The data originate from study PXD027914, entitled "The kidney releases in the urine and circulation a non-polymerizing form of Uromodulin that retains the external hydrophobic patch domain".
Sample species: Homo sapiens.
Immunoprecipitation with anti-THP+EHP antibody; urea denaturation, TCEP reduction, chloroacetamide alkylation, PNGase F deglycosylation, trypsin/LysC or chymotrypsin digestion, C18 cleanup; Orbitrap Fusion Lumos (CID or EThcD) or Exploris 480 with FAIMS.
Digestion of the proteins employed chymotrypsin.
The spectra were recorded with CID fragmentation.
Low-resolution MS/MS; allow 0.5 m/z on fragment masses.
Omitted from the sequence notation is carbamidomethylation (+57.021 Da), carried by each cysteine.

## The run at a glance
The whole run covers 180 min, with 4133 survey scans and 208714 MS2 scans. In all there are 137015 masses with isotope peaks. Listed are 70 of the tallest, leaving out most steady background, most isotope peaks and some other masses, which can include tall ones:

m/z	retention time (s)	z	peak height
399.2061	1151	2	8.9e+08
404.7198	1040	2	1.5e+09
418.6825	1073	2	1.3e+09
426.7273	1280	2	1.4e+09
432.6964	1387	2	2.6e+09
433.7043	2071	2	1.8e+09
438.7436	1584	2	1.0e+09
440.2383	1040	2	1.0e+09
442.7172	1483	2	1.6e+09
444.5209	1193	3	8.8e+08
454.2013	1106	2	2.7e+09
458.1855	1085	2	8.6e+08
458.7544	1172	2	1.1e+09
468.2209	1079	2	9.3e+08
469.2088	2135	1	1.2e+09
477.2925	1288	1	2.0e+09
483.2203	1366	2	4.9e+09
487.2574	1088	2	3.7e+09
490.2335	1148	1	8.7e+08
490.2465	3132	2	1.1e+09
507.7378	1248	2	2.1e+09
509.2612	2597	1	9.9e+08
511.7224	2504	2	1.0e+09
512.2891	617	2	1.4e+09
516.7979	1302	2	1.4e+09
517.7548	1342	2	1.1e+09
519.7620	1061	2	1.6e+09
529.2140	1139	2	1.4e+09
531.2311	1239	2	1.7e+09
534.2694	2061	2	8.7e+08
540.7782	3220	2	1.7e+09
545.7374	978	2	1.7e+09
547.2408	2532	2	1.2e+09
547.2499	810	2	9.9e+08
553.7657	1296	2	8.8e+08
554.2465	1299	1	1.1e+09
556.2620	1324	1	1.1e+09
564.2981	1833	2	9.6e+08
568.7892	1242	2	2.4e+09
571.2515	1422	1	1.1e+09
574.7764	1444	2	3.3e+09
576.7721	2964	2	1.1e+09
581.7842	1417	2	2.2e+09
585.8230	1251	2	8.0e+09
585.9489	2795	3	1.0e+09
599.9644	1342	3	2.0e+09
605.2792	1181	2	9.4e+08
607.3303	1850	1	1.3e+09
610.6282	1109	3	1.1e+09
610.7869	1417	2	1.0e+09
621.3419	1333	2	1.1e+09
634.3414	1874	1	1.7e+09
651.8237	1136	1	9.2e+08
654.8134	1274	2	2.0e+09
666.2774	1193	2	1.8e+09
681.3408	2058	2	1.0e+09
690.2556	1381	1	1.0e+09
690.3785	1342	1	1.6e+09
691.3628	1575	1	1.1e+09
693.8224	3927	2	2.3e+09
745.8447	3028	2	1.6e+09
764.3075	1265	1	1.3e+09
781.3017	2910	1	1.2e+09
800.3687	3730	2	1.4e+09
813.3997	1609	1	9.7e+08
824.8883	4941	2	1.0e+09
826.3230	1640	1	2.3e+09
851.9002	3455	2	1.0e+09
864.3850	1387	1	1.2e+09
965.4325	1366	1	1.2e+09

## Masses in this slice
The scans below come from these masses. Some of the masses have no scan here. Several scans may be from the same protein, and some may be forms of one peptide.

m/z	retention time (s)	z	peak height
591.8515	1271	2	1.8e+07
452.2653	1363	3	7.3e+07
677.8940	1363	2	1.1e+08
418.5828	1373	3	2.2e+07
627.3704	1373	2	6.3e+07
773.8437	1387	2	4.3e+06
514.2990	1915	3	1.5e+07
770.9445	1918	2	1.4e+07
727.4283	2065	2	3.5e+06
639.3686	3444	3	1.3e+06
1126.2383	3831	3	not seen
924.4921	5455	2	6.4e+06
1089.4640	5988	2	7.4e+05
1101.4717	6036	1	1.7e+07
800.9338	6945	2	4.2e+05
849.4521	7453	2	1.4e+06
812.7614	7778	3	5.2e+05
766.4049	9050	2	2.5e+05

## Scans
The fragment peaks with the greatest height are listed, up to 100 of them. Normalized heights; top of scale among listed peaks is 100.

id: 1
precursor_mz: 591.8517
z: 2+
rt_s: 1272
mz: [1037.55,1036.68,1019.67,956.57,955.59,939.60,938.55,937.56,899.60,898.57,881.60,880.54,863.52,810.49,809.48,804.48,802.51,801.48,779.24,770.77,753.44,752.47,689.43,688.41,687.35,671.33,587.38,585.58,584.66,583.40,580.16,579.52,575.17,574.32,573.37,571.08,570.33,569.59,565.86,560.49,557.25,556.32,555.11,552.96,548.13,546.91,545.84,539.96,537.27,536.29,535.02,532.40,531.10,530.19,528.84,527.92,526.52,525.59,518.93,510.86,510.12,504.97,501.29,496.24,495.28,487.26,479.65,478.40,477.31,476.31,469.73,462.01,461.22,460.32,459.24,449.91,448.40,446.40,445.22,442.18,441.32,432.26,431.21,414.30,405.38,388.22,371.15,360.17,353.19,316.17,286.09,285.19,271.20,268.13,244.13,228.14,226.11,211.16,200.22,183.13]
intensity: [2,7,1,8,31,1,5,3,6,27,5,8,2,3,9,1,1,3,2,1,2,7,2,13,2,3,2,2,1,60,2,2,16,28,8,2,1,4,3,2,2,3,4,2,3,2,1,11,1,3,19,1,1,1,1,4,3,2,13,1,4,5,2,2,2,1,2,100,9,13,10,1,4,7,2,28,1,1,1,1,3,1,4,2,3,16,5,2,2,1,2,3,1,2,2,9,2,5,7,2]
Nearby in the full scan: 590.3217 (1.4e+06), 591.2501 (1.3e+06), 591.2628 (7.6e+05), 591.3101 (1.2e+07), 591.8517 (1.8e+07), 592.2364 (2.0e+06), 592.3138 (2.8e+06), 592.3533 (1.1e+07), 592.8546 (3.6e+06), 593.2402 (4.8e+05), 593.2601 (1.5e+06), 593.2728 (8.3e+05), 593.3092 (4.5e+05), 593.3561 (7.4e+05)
Peak assignments: 431.21 [y4], 587.38 [y5], 688.41 [y6], 801.48 [y7], 898.57 [y8], 449.91 [y8^2], 955.59 [y9], 478.40 [y9^2], 535.02 [y10^2], 228.14 [b2], 495.28 [b5], 752.47 [b7], 1036.68 [b10], 518.93 [b10^2], 671.33 [y6-NH3], 938.55 [y9-NH3], 211.16 [b2-NH3], 268.13 [b3-NH3], 200.22 [a2], 432.26 [y4+i], 689.43 [y6+i], 753.44 [b7+i], 802.51 [y7+i], 899.60 [y8+i], 939.60 [y9-NH3+i], 956.57 [y9+i], 1037.55 [b10+i]
Putative peptide: NLGPITRKGVQ
Certainty: very high
Protein: Uromodulin (UMOD, P07911)

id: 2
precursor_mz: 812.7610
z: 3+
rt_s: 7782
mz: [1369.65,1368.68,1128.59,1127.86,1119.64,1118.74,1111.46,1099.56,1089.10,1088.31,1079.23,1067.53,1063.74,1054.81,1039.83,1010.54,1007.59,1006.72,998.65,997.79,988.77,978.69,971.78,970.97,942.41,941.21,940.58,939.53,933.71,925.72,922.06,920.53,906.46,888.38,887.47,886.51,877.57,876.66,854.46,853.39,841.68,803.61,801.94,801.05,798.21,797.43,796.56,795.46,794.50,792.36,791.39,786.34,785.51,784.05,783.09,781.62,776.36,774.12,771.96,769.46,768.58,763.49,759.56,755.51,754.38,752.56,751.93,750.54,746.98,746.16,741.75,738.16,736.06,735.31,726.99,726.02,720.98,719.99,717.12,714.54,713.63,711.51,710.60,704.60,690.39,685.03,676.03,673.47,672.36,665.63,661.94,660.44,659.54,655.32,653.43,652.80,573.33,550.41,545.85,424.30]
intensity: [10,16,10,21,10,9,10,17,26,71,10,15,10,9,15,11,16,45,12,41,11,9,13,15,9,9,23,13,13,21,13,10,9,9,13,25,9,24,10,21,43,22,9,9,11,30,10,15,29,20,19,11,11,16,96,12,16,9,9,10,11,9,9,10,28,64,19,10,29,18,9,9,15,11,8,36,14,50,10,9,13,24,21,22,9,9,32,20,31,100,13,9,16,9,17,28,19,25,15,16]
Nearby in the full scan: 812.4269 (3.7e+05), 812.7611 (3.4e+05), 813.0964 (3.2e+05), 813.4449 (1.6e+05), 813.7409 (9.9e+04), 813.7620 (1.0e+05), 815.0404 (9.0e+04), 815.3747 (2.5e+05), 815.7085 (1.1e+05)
Peak assignments: 424.30 [y3], 754.38 [y6], 853.39 [y7], 1067.53 [y9], 713.63 [y13^2], 1039.83 [y20^2], 1088.31 [y21^2], 939.53 [b9], 1010.54 [b10], 1111.46 [b11], 1368.68 [b14], 685.03 [b14^2], 841.68 [b17^2], 970.97 [b19^2], 1006.72 [b20^2], 1063.74 [b21^2], 1127.86 [b22^2], 676.03 [b14-H2O^2], 783.09 [b16-H2O^2], 997.79 [b20-H2O^2], 755.51 [y6+i], 854.46 [y7+i], 1369.65 [b14+i]
Putative peptide: IFPPAADQVATGTVTIVCVANKY isolated at M+1
Certainty: high

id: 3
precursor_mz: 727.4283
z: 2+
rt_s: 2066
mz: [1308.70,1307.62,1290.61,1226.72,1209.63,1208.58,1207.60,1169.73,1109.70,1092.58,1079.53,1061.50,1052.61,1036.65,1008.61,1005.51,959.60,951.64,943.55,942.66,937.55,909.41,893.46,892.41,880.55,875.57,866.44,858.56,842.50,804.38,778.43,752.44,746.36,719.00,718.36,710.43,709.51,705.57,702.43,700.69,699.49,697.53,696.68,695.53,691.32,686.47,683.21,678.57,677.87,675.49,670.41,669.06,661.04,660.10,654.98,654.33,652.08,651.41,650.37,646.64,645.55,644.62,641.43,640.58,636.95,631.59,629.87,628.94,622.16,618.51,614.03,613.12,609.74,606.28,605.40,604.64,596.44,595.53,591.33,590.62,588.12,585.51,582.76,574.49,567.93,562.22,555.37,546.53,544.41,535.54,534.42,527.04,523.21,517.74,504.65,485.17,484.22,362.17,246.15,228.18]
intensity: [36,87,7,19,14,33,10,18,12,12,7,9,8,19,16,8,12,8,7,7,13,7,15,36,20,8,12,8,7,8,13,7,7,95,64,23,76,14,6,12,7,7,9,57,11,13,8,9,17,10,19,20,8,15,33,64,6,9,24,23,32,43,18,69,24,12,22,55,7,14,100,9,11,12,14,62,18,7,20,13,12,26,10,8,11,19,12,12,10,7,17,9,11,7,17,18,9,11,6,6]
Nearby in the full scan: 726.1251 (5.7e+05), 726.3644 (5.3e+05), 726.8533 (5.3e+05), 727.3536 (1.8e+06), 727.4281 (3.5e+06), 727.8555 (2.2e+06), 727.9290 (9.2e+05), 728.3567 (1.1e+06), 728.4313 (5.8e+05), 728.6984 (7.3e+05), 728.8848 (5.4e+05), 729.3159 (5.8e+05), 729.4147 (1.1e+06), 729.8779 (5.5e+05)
Against scan 1, this peptide measures about 271.15 Da heavier. The peaks in common include that scan's b2, b7 and b10. Shifted by that mass, divided by the ion's charge: that scan's y4 to 702.43 (y7 here), y5 to 858.56 (y8 here), y6 to 959.60 (y9 here), y8 to 1169.73 (y11 here), y8^2 to 585.51 (y11^2 here).
Peak assignments: 574.49 [y6], 702.43 [y7], 858.56 [y8], 959.60 [y9], 1169.73 [y11], 585.51 [y11^2], 1226.72 [y12], 614.03 [y12^2], 670.41 [y13^2], 228.18 [b2], 596.44 [b6], 752.44 [b7], 880.55 [b8], 937.55 [b9], 1036.65 [b10], 942.66 [y9-NH3], 718.36 [precursor-H2O^2]
Putative peptide: NLGPITRKGVQATV
Certainty: very high
Protein: Uromodulin (UMOD, P07911)

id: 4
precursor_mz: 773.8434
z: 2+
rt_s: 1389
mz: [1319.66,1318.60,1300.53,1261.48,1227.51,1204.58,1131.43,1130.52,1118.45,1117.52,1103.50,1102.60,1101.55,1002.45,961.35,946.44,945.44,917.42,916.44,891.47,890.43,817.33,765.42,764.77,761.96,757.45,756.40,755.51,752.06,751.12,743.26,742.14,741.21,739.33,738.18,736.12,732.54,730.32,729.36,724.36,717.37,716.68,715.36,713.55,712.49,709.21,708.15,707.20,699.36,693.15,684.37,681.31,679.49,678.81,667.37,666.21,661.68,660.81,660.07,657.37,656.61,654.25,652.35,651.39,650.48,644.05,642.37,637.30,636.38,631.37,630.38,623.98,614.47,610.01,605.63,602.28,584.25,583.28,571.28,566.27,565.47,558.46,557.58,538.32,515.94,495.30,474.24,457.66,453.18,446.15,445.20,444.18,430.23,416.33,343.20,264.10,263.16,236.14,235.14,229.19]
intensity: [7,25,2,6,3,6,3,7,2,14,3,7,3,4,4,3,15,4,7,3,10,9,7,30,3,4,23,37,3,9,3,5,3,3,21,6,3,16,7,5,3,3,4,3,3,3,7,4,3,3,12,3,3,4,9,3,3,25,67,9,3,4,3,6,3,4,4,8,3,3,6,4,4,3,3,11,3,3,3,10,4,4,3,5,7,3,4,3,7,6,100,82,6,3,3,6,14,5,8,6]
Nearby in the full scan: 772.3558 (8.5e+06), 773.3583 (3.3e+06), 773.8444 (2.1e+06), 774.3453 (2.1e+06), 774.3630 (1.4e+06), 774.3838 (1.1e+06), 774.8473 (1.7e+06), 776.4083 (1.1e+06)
Peak assignments: 430.23 [y5], 602.28 [y7], 730.32 [y8], 890.43 [y9], 961.35 [y10], 657.37 [b7], 817.33 [b8], 945.44 [b9], 1002.45 [b10], 1117.52 [b11], 584.25 [y7-H2O], 453.18 [b5-H2O], 660.07 [y14^2 or b14^2], 1318.60 [y14 or b14], 764.77 [precursor-H2O^2], 891.47 [y9+i], 946.44 [b9+i], 1118.45 [b11+i]
Putative peptide: VEGGKDACQGDSGGPL
Certainty: very high
Protein: Prostasin (PRSS8, Q16651)

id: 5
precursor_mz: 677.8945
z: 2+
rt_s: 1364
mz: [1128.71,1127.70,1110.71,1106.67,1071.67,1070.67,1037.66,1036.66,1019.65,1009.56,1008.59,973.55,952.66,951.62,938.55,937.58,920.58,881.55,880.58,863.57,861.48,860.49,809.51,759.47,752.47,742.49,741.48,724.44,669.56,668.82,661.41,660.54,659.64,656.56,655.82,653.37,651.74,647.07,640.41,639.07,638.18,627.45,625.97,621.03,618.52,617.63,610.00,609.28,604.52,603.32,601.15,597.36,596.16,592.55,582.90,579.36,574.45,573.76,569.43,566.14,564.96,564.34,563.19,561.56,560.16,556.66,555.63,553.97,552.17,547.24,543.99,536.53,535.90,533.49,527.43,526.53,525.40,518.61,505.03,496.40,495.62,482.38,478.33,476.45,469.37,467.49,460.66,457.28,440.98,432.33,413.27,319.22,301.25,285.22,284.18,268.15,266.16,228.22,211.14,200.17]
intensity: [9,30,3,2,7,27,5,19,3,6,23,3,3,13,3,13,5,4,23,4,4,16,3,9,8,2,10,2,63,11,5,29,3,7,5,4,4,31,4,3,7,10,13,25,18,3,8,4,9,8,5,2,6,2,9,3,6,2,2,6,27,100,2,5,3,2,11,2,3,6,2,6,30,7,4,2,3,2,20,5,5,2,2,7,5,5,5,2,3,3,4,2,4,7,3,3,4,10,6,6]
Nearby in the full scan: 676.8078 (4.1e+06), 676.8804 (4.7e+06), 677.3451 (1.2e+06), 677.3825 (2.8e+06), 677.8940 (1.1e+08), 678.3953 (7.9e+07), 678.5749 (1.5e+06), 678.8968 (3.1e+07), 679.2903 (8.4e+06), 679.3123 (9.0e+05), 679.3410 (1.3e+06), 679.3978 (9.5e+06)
Relative to scan 3, this peptide measures about 99.07 Da lighter. Shared peaks include that scan's b2, b7, b8, b9 and b10. Moved by the same mass, divided by the ion's charge: that scan's y7 to 603.32 (y6 here), y8 to 759.47 (y7 here), y9 to 860.49 (y8 here), y11 to 1070.67 (y10 here), y11^2 to 535.90 (y10^2 here).
Peak assignments: 319.22 [y3], 603.32 [y6], 759.47 [y7], 860.49 [y8], 973.55 [y9], 1070.67 [y10], 535.90 [y10^2], 1127.70 [y11], 564.34 [y11^2], 621.03 [y12^2], 228.22 [b2], 285.22 [b3], 752.47 [b7], 880.58 [b8], 937.58 [b9], 1036.66 [b10], 582.90 [b11^2], 618.52 [b12^2], 457.28 [y5-H2O], 741.48 [y7-H2O], 211.14 [b2-NH3], 268.15 [b3-NH3], 478.33 [b5-NH3], 579.36 [b6-NH3], 863.57 [b8-NH3], 920.58 [b9-NH3], 1019.65 [b10-NH3], 200.17 [a2], 668.82 [precursor-H2O^2], 861.48 [y8+i], 881.55 [b8+i], 938.55 [b9+i], 1037.66 [b10+i], 1071.67 [y10+i], 1128.71 [y11+i]
Putative peptide: NLGPITRKGVQAT
Certainty: very high
Protein: Uromodulin (UMOD, P07911)

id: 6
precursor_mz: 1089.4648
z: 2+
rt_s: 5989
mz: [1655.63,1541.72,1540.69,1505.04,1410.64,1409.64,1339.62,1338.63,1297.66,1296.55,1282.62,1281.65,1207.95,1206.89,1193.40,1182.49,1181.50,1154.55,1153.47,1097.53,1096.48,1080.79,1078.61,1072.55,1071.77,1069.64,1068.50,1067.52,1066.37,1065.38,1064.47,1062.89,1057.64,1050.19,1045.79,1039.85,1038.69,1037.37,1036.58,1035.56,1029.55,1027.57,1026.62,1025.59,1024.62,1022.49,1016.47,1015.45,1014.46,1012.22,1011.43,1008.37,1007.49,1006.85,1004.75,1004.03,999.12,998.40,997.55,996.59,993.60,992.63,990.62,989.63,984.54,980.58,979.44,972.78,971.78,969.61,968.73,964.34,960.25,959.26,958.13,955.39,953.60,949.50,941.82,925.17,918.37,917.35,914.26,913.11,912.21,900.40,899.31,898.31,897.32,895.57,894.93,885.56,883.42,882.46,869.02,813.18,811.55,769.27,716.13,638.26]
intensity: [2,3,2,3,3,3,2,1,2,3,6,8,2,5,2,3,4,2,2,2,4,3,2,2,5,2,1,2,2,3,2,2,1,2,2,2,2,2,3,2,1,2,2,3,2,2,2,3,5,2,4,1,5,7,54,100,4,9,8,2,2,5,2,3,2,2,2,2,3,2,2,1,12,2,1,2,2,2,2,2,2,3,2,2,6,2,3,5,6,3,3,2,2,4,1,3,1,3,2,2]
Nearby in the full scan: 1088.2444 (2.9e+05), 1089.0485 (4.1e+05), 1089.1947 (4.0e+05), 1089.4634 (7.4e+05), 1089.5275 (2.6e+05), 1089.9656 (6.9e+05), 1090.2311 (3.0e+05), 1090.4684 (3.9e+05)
Peak assignments: 769.27 [y8], 897.32 [y10], 1025.59 [y11], 1181.50 [y13], 1296.55 [y14], 882.46 [b8], 997.55 [b9], 1096.48 [b10], 1153.47 [b11], 1281.65 [b12], 1409.64 [b14], 1007.49 [y11-H2O], 1064.47 [y12-H2O], 1065.38 [y12-NH3], 998.40 [b21-H2O^2 or b21-NH3^2], 883.42 [b8+i], 1008.37 [y11-H2O+i], 1026.62 [y11+i], 1066.37 [y12-NH3+i], 1097.53 [b10+i], 1154.55 [b11+i], 1182.49 [y13+i], 1282.62 [b12+i], 1297.66 [y14+i], 1410.64 [b14+i]
Putative peptide: VSGHLDSWDVGQGAMDDGGGAF
Certainty: very high
Protein: Carboxypeptidase Q (CPQ, Q9Y646)

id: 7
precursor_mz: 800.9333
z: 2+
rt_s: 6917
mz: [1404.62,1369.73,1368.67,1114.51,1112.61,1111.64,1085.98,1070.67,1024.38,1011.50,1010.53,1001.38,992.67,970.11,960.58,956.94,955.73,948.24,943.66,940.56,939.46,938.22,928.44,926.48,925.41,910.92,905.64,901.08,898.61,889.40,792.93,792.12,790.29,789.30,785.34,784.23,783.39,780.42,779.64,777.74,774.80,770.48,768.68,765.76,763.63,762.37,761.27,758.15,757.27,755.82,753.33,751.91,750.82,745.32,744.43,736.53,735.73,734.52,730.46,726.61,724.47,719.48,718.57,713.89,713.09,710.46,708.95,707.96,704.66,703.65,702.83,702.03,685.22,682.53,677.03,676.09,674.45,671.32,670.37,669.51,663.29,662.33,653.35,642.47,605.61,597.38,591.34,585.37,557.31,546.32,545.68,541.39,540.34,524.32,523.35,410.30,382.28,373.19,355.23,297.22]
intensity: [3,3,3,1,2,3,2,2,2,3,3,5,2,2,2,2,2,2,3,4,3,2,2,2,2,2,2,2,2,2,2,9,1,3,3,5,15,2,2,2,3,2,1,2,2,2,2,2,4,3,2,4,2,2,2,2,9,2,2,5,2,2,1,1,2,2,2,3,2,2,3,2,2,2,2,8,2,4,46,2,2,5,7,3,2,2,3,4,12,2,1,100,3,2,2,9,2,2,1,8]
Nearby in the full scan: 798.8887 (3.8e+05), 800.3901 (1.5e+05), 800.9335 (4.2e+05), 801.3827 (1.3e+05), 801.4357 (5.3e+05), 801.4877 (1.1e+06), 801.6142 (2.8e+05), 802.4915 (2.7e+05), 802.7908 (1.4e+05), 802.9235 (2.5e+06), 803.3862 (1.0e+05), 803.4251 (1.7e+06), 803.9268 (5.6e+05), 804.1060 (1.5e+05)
Peak assignments: 591.34 [y6], 662.33 [y7], 939.46 [b9], 1010.53 [b10], 1111.64 [b11], 1368.67 [b14], 792.12 [precursor-H2O^2], 663.29 [y7+i], 1112.61 [b11+i]
Putative peptide: IFPPAADQVATGTVTI
Certainty: high

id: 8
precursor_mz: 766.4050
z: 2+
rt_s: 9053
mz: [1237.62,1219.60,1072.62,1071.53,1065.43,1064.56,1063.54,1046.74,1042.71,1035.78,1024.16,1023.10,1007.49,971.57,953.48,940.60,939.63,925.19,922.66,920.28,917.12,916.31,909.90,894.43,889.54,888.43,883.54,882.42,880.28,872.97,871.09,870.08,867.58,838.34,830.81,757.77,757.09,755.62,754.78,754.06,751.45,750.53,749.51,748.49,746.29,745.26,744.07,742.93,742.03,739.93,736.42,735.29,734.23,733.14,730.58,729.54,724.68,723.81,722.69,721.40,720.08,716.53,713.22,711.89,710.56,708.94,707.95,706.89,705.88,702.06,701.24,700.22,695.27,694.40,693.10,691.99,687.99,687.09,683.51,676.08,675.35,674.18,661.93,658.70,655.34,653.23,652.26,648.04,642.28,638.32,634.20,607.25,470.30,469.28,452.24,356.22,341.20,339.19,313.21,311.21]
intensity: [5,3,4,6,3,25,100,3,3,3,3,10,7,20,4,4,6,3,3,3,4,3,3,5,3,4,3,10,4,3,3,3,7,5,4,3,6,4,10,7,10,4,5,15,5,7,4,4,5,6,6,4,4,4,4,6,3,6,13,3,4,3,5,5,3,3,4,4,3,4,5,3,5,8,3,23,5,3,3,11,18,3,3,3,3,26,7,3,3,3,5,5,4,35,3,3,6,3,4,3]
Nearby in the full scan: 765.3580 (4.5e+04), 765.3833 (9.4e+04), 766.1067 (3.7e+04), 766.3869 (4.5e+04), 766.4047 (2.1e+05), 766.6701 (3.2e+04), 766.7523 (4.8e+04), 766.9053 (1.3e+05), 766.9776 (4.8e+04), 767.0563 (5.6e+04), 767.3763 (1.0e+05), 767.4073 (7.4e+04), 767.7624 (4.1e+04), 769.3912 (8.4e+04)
Peak assignments: 638.32 [y5], 751.45 [y6], 838.34 [y7], 1063.54 [y10], 313.21 [b3], 469.28 [b5], 694.40 [b8], 894.43 [b10], 1237.62 [b13], 452.24 [b5-NH3], 470.30 [b5+i], 1064.56 [y10+i]
Putative peptide: IQAGVPGASLLDDLY
Certainty: very high
Protein: Carboxypeptidase Q (CPQ, Q9Y646)

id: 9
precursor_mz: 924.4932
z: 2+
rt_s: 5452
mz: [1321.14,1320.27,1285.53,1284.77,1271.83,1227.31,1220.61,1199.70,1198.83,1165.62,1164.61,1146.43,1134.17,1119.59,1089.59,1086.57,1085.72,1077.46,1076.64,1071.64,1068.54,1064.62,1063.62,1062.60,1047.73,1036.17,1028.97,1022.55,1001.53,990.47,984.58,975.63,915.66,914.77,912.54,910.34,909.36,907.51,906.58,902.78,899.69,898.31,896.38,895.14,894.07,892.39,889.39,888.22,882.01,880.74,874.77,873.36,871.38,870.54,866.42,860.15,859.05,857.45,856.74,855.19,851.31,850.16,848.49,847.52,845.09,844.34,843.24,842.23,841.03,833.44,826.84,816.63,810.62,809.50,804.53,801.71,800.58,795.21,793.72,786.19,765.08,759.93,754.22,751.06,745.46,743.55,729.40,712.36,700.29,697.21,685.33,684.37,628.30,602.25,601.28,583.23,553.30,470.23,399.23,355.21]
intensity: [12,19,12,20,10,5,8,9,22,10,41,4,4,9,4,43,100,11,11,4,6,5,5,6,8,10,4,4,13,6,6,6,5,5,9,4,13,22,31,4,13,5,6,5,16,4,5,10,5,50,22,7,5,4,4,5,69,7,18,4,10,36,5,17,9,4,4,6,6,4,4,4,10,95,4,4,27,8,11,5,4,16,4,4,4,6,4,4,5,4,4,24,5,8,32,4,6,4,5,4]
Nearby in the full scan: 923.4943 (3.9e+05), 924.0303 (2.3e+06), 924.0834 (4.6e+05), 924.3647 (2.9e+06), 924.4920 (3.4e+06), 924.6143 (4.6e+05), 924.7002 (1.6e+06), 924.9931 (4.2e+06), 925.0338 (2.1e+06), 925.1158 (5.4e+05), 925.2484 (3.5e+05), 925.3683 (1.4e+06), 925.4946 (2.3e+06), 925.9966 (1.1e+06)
Peak assignments: 684.37 [y6], 847.52 [y7], 975.63 [y8], 1062.60 [y9], 1119.59 [y10], 1220.61 [y11], 628.30 [b6], 729.40 [b7], 873.36 [b9], 1001.53 [b10], 1164.61 [b11], 759.93 [b14^2], 809.50 [b15^2], 859.05 [b16^2], 712.36 [b7-NH3], 984.58 [b10-NH3], 685.33 [y6+i], 848.49 [y7+i], 1165.62 [b11+i]
Putative peptide: NTVAEITGSKYPEQVVL
Certainty: very high
Protein: Carboxypeptidase Q (CPQ, Q9Y646)

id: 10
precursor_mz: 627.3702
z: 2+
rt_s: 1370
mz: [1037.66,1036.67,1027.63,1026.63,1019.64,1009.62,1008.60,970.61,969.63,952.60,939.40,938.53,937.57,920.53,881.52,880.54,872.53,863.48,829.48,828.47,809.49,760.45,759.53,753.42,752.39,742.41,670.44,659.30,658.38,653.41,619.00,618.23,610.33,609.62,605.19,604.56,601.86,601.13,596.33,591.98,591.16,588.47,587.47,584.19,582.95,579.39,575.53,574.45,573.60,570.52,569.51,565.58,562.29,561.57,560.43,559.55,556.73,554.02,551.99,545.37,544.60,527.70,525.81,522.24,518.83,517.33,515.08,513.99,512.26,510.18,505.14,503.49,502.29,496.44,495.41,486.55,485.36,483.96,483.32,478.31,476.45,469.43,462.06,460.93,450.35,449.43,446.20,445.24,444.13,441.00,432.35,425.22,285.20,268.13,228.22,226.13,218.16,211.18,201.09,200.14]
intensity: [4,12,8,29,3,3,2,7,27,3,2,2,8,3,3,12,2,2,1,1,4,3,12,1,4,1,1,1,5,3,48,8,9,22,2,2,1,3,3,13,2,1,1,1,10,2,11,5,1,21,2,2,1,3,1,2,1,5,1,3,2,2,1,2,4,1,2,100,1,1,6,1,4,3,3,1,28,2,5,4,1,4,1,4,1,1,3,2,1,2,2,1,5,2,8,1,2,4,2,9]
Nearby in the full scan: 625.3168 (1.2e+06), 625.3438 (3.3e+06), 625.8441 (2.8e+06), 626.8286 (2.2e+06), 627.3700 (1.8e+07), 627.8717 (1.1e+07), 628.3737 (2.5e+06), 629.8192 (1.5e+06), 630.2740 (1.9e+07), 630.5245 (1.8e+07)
Compared with scan 1, this peptide measures about 71.04 Da heavier. Recurring here: that scan's b2, b5, b7 and b10. Shifted by that mass: scan 1's y4 to 502.29 (y5 here), y5 to 658.38 (y6 here), y6 to 759.53 (y7 here), y7 to 872.53 (y8 here), y8 to 969.63 (y9 here).
Peak assignments: 218.16 [y2], 502.29 [y5], 658.38 [y6], 759.53 [y7], 872.53 [y8], 969.63 [y9], 1026.63 [y10], 513.99 [y10^2], 570.52 [y11^2], 228.22 [b2], 285.20 [b3], 495.41 [b5], 596.33 [b6], 752.39 [b7], 880.54 [b8], 937.57 [b9], 1036.67 [b10], 582.95 [b11^2], 952.60 [y9-NH3], 1009.62 [y10-NH3], 211.18 [b2-NH3], 268.13 [b3-NH3], 478.31 [b5-NH3], 920.53 [b9-NH3], 1019.64 [b10-NH3], 200.14 [a2 or y2-H2O], 485.36 [y9^2 or y5-NH3], 618.23 [precursor-H2O^2], 503.49 [y5+i], 659.30 [y6+i], 753.42 [b7+i], 760.45 [y7+i], 881.52 [b8+i], 938.53 [b9+i], 970.61 [y9+i], 1027.63 [y10+i], 1037.66 [b10+i]
Putative peptide: NLGPITRKGVQA
Certainty: very high
Protein: Uromodulin (UMOD, P07911)

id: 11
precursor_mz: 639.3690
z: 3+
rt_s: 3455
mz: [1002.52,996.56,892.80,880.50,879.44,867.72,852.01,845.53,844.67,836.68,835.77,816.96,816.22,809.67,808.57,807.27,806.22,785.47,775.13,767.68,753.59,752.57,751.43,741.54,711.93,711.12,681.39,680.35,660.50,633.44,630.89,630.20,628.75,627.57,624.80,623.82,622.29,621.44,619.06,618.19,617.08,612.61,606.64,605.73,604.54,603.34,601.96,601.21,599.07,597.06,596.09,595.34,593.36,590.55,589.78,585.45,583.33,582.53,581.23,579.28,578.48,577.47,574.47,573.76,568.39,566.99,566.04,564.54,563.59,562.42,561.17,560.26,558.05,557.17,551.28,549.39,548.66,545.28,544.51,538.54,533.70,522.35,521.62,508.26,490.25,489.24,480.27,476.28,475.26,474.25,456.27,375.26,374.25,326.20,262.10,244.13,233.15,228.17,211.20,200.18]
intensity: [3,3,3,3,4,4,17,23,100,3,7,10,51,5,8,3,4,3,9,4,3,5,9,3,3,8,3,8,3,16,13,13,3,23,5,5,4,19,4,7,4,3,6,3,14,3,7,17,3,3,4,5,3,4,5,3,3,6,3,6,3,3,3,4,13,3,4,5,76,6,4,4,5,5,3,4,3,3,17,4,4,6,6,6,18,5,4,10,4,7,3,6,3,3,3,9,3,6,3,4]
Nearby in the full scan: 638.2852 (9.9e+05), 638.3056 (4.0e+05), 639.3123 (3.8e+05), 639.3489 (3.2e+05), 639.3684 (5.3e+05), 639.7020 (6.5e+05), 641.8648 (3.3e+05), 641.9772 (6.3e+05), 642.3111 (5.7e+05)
Peak assignments: 480.27 [y4], 680.35 [y6], 751.43 [y7], 879.44 [y8], 490.25 [y9^2], 816.22 [y15^2], 544.51 [y15^3], 844.67 [y16^2], 563.59 [y16^3], 601.21 [y17^3], 228.17 [b2], 568.39 [a6], 633.44 [precursor-H2O^3], 681.39 [y6+i]
Putative peptide: NLGPITRKGVQATVSRAF isolated at M+1
Certainty: very high
Protein: Uromodulin (UMOD, P07911)

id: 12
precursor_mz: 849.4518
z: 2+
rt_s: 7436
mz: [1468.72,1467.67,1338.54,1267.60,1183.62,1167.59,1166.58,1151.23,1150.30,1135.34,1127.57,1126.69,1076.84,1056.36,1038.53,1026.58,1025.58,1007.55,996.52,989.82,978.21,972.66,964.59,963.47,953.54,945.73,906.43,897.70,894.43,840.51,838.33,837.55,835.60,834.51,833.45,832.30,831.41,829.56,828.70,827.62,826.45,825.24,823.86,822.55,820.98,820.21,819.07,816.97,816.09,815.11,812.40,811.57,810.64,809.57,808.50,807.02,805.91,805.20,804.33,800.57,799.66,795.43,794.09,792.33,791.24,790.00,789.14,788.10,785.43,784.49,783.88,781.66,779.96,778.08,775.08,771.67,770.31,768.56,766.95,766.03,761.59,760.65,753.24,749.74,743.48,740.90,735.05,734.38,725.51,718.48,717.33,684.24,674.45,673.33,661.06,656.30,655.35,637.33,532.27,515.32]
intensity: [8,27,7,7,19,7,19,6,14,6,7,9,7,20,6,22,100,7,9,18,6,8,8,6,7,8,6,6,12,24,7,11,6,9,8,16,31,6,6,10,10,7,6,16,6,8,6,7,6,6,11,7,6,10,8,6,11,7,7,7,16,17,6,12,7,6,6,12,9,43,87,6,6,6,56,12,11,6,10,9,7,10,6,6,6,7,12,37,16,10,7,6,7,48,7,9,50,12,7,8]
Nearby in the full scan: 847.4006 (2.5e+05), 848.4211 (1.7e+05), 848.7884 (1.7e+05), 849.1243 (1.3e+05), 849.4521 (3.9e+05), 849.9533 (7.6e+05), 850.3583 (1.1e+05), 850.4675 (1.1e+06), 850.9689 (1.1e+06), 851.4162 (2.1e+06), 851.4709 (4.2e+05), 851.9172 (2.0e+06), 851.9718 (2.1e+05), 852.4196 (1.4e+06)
Peak assignments: 532.27 [y5], 831.41 [y8], 1025.58 [y10], 1126.69 [y11], 1183.62 [y12], 515.32 [b6], 673.33 [b8], 770.31 [b9], 996.52 [b11], 1166.58 [b13], 1267.60 [b14], 1467.67 [b16], 1007.55 [y10-H2O], 655.35 [b8-H2O], 840.51 [precursor-H2O^2], 656.30 [b8-H2O+i], 674.45 [b8+i], 832.30 [y8+i], 1026.58 [y10+i], 1127.57 [y11+i], 1167.59 [b13+i], 1468.72 [b16+i]
Putative peptide: GLGSSIGTPPEGITAEVL
Certainty: very high
Protein: Carboxypeptidase Q (CPQ, Q9Y646)

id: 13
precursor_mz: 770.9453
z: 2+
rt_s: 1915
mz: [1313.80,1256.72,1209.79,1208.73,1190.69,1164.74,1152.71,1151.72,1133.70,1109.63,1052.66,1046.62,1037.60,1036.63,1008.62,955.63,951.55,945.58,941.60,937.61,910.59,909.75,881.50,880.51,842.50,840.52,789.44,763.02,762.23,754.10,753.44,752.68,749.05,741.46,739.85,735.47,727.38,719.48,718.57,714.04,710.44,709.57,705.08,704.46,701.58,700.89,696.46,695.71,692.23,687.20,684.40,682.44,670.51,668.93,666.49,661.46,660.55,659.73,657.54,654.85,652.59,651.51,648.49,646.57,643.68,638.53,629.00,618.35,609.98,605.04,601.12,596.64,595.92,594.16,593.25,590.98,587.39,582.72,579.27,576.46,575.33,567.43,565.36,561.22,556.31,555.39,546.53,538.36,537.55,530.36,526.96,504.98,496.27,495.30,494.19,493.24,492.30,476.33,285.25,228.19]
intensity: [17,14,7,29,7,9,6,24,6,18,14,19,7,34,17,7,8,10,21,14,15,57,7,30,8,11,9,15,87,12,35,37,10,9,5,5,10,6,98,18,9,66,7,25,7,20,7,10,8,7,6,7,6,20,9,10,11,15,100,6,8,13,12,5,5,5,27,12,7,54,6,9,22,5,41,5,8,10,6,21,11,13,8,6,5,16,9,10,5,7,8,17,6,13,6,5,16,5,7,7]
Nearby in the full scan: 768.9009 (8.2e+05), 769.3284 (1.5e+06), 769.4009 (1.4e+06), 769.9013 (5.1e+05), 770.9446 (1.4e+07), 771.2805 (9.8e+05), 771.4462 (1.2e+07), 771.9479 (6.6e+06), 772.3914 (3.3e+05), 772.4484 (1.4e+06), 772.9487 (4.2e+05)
Compared with scan 3, the neutral mass is about 87.03 Da heavier. The peaks in common include scan 3's b2, b8, b9 and b10. Moved by the same mass, divided by the ion's charge: that scan's y7 to 789.44 (y8 here), y8 to 945.58 (y9 here), y9 to 1046.62 (y10 here), y11 to 1256.72 (y12 here), y11^2 to 629.00 (y12^2 here).
Peak assignments: 789.44 [y8], 945.58 [y9], 1046.62 [y10], 1256.72 [y12], 629.00 [y12^2], 1313.80 [y13], 657.54 [y13^2], 714.04 [y14^2], 228.19 [b2], 285.25 [b3], 495.30 [b5], 880.51 [b8], 937.61 [b9], 1036.63 [b10], 1164.74 [b11], 618.35 [b12^2], 668.93 [b13^2], 718.57 [b14^2], 587.39 [y6-NH3], 579.27 [b6-NH3], 735.47 [b7-NH3], 1008.62 [a10], 762.23 [precursor-H2O^2], 496.27 [b5+i], 881.50 [b8+i], 1037.60 [b10+i]
Putative peptide: NLGPITRKGVQATVS
Certainty: very high
Protein: Uromodulin (UMOD, P07911)

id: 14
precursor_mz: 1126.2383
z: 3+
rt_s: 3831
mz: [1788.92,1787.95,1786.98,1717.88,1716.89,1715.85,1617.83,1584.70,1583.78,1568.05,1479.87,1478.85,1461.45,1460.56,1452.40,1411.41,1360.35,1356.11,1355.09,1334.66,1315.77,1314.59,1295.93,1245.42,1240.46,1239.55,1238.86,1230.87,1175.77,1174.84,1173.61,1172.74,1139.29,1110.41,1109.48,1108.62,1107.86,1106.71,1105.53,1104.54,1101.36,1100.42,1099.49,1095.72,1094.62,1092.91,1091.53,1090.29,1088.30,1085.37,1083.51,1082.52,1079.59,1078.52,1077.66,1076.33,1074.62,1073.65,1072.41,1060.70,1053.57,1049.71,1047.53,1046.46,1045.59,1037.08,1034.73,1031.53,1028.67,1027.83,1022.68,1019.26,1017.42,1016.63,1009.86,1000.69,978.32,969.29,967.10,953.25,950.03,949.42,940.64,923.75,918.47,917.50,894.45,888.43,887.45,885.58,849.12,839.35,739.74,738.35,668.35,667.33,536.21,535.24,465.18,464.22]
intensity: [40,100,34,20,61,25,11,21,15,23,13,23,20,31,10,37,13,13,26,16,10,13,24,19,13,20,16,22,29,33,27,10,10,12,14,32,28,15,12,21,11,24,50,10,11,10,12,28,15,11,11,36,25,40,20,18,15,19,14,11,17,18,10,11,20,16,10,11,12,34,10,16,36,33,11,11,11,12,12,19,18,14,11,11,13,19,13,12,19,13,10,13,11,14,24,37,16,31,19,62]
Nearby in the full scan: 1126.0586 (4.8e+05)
Peak assignments: 887.45 [y8], 1099.49 [y10], 1314.59 [y12], 949.42 [y17^2], 1174.84 [y21^2], 1239.55 [y22^2], 1295.93 [y23^2], 1360.35 [y24^2], 1460.56 [y26^2], 1016.63 [y27^3], 1568.05 [y28^2], 1027.83 [b9], 1478.85 [b13], 967.10 [b17^2], 1031.53 [b18^2], 1139.29 [b20^2], 1245.42 [b22^2], 1106.71 [b10-H2O], 888.43 [y8+i], 1028.67 [b9+i], 1100.42 [y10+i], 1315.77 [y12+i], 1479.87 [b13+i]
Putative peptide: IQSKVTELQPRVVPQTQESQPDSNLCGSHL isolated at M+1
Certainty: high
Protein: Prostasin (PRSS8, Q16651)

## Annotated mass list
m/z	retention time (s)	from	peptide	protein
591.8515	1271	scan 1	NLGPITRKGVQ	UMOD
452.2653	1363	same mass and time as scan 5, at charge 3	NLGPITRKGVQAT	UMOD
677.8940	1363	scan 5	NLGPITRKGVQAT	UMOD
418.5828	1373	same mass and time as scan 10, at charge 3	NLGPITRKGVQA	UMOD
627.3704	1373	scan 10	NLGPITRKGVQA	UMOD
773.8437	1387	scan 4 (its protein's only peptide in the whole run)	VEGGKDACQGDSGGPL	PRSS8 (rests on one peptide)
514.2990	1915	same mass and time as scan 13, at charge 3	NLGPITRKGVQATVS	UMOD
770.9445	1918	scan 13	NLGPITRKGVQATVS	UMOD
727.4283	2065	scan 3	NLGPITRKGVQATV	UMOD
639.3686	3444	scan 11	NLGPITRKGVQATVSRAF isolated at M+1	UMOD
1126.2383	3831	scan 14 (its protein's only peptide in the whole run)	IQSKVTELQPRVVPQTQESQPDSNLCGSHL isolated at M+1	PRSS8 (rests on one peptide)
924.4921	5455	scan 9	NTVAEITGSKYPEQVVL	CPQ
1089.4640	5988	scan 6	VSGHLDSWDVGQGAMDDGGGAF	CPQ
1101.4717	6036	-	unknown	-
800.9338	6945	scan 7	IFPPAADQVATGTVTI	-
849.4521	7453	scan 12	GLGSSIGTPPEGITAEVL	CPQ
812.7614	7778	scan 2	IFPPAADQVATGTVTIVCVANKY isolated at M+1	-
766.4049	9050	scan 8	IQAGVPGASLLDDLY	CPQ

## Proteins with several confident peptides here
- Scans 1, 3, 5, 10, 11 and 13: 6 peptides of Uromodulin (UMOD, P07911). These scans cover residues 600-617 of its 640 residues.
- Scans 4 and 14: 2 peptides of Prostasin (PRSS8, Q16651). These scans cover residues 227-242 and 281-310 of its 343 residues.
- Scans 6, 8, 9 and 12: 4 peptides of Carboxypeptidase Q (CPQ, Q9Y646). These scans cover residues 134-151, 270-308 and 413-427 of its 472 residues.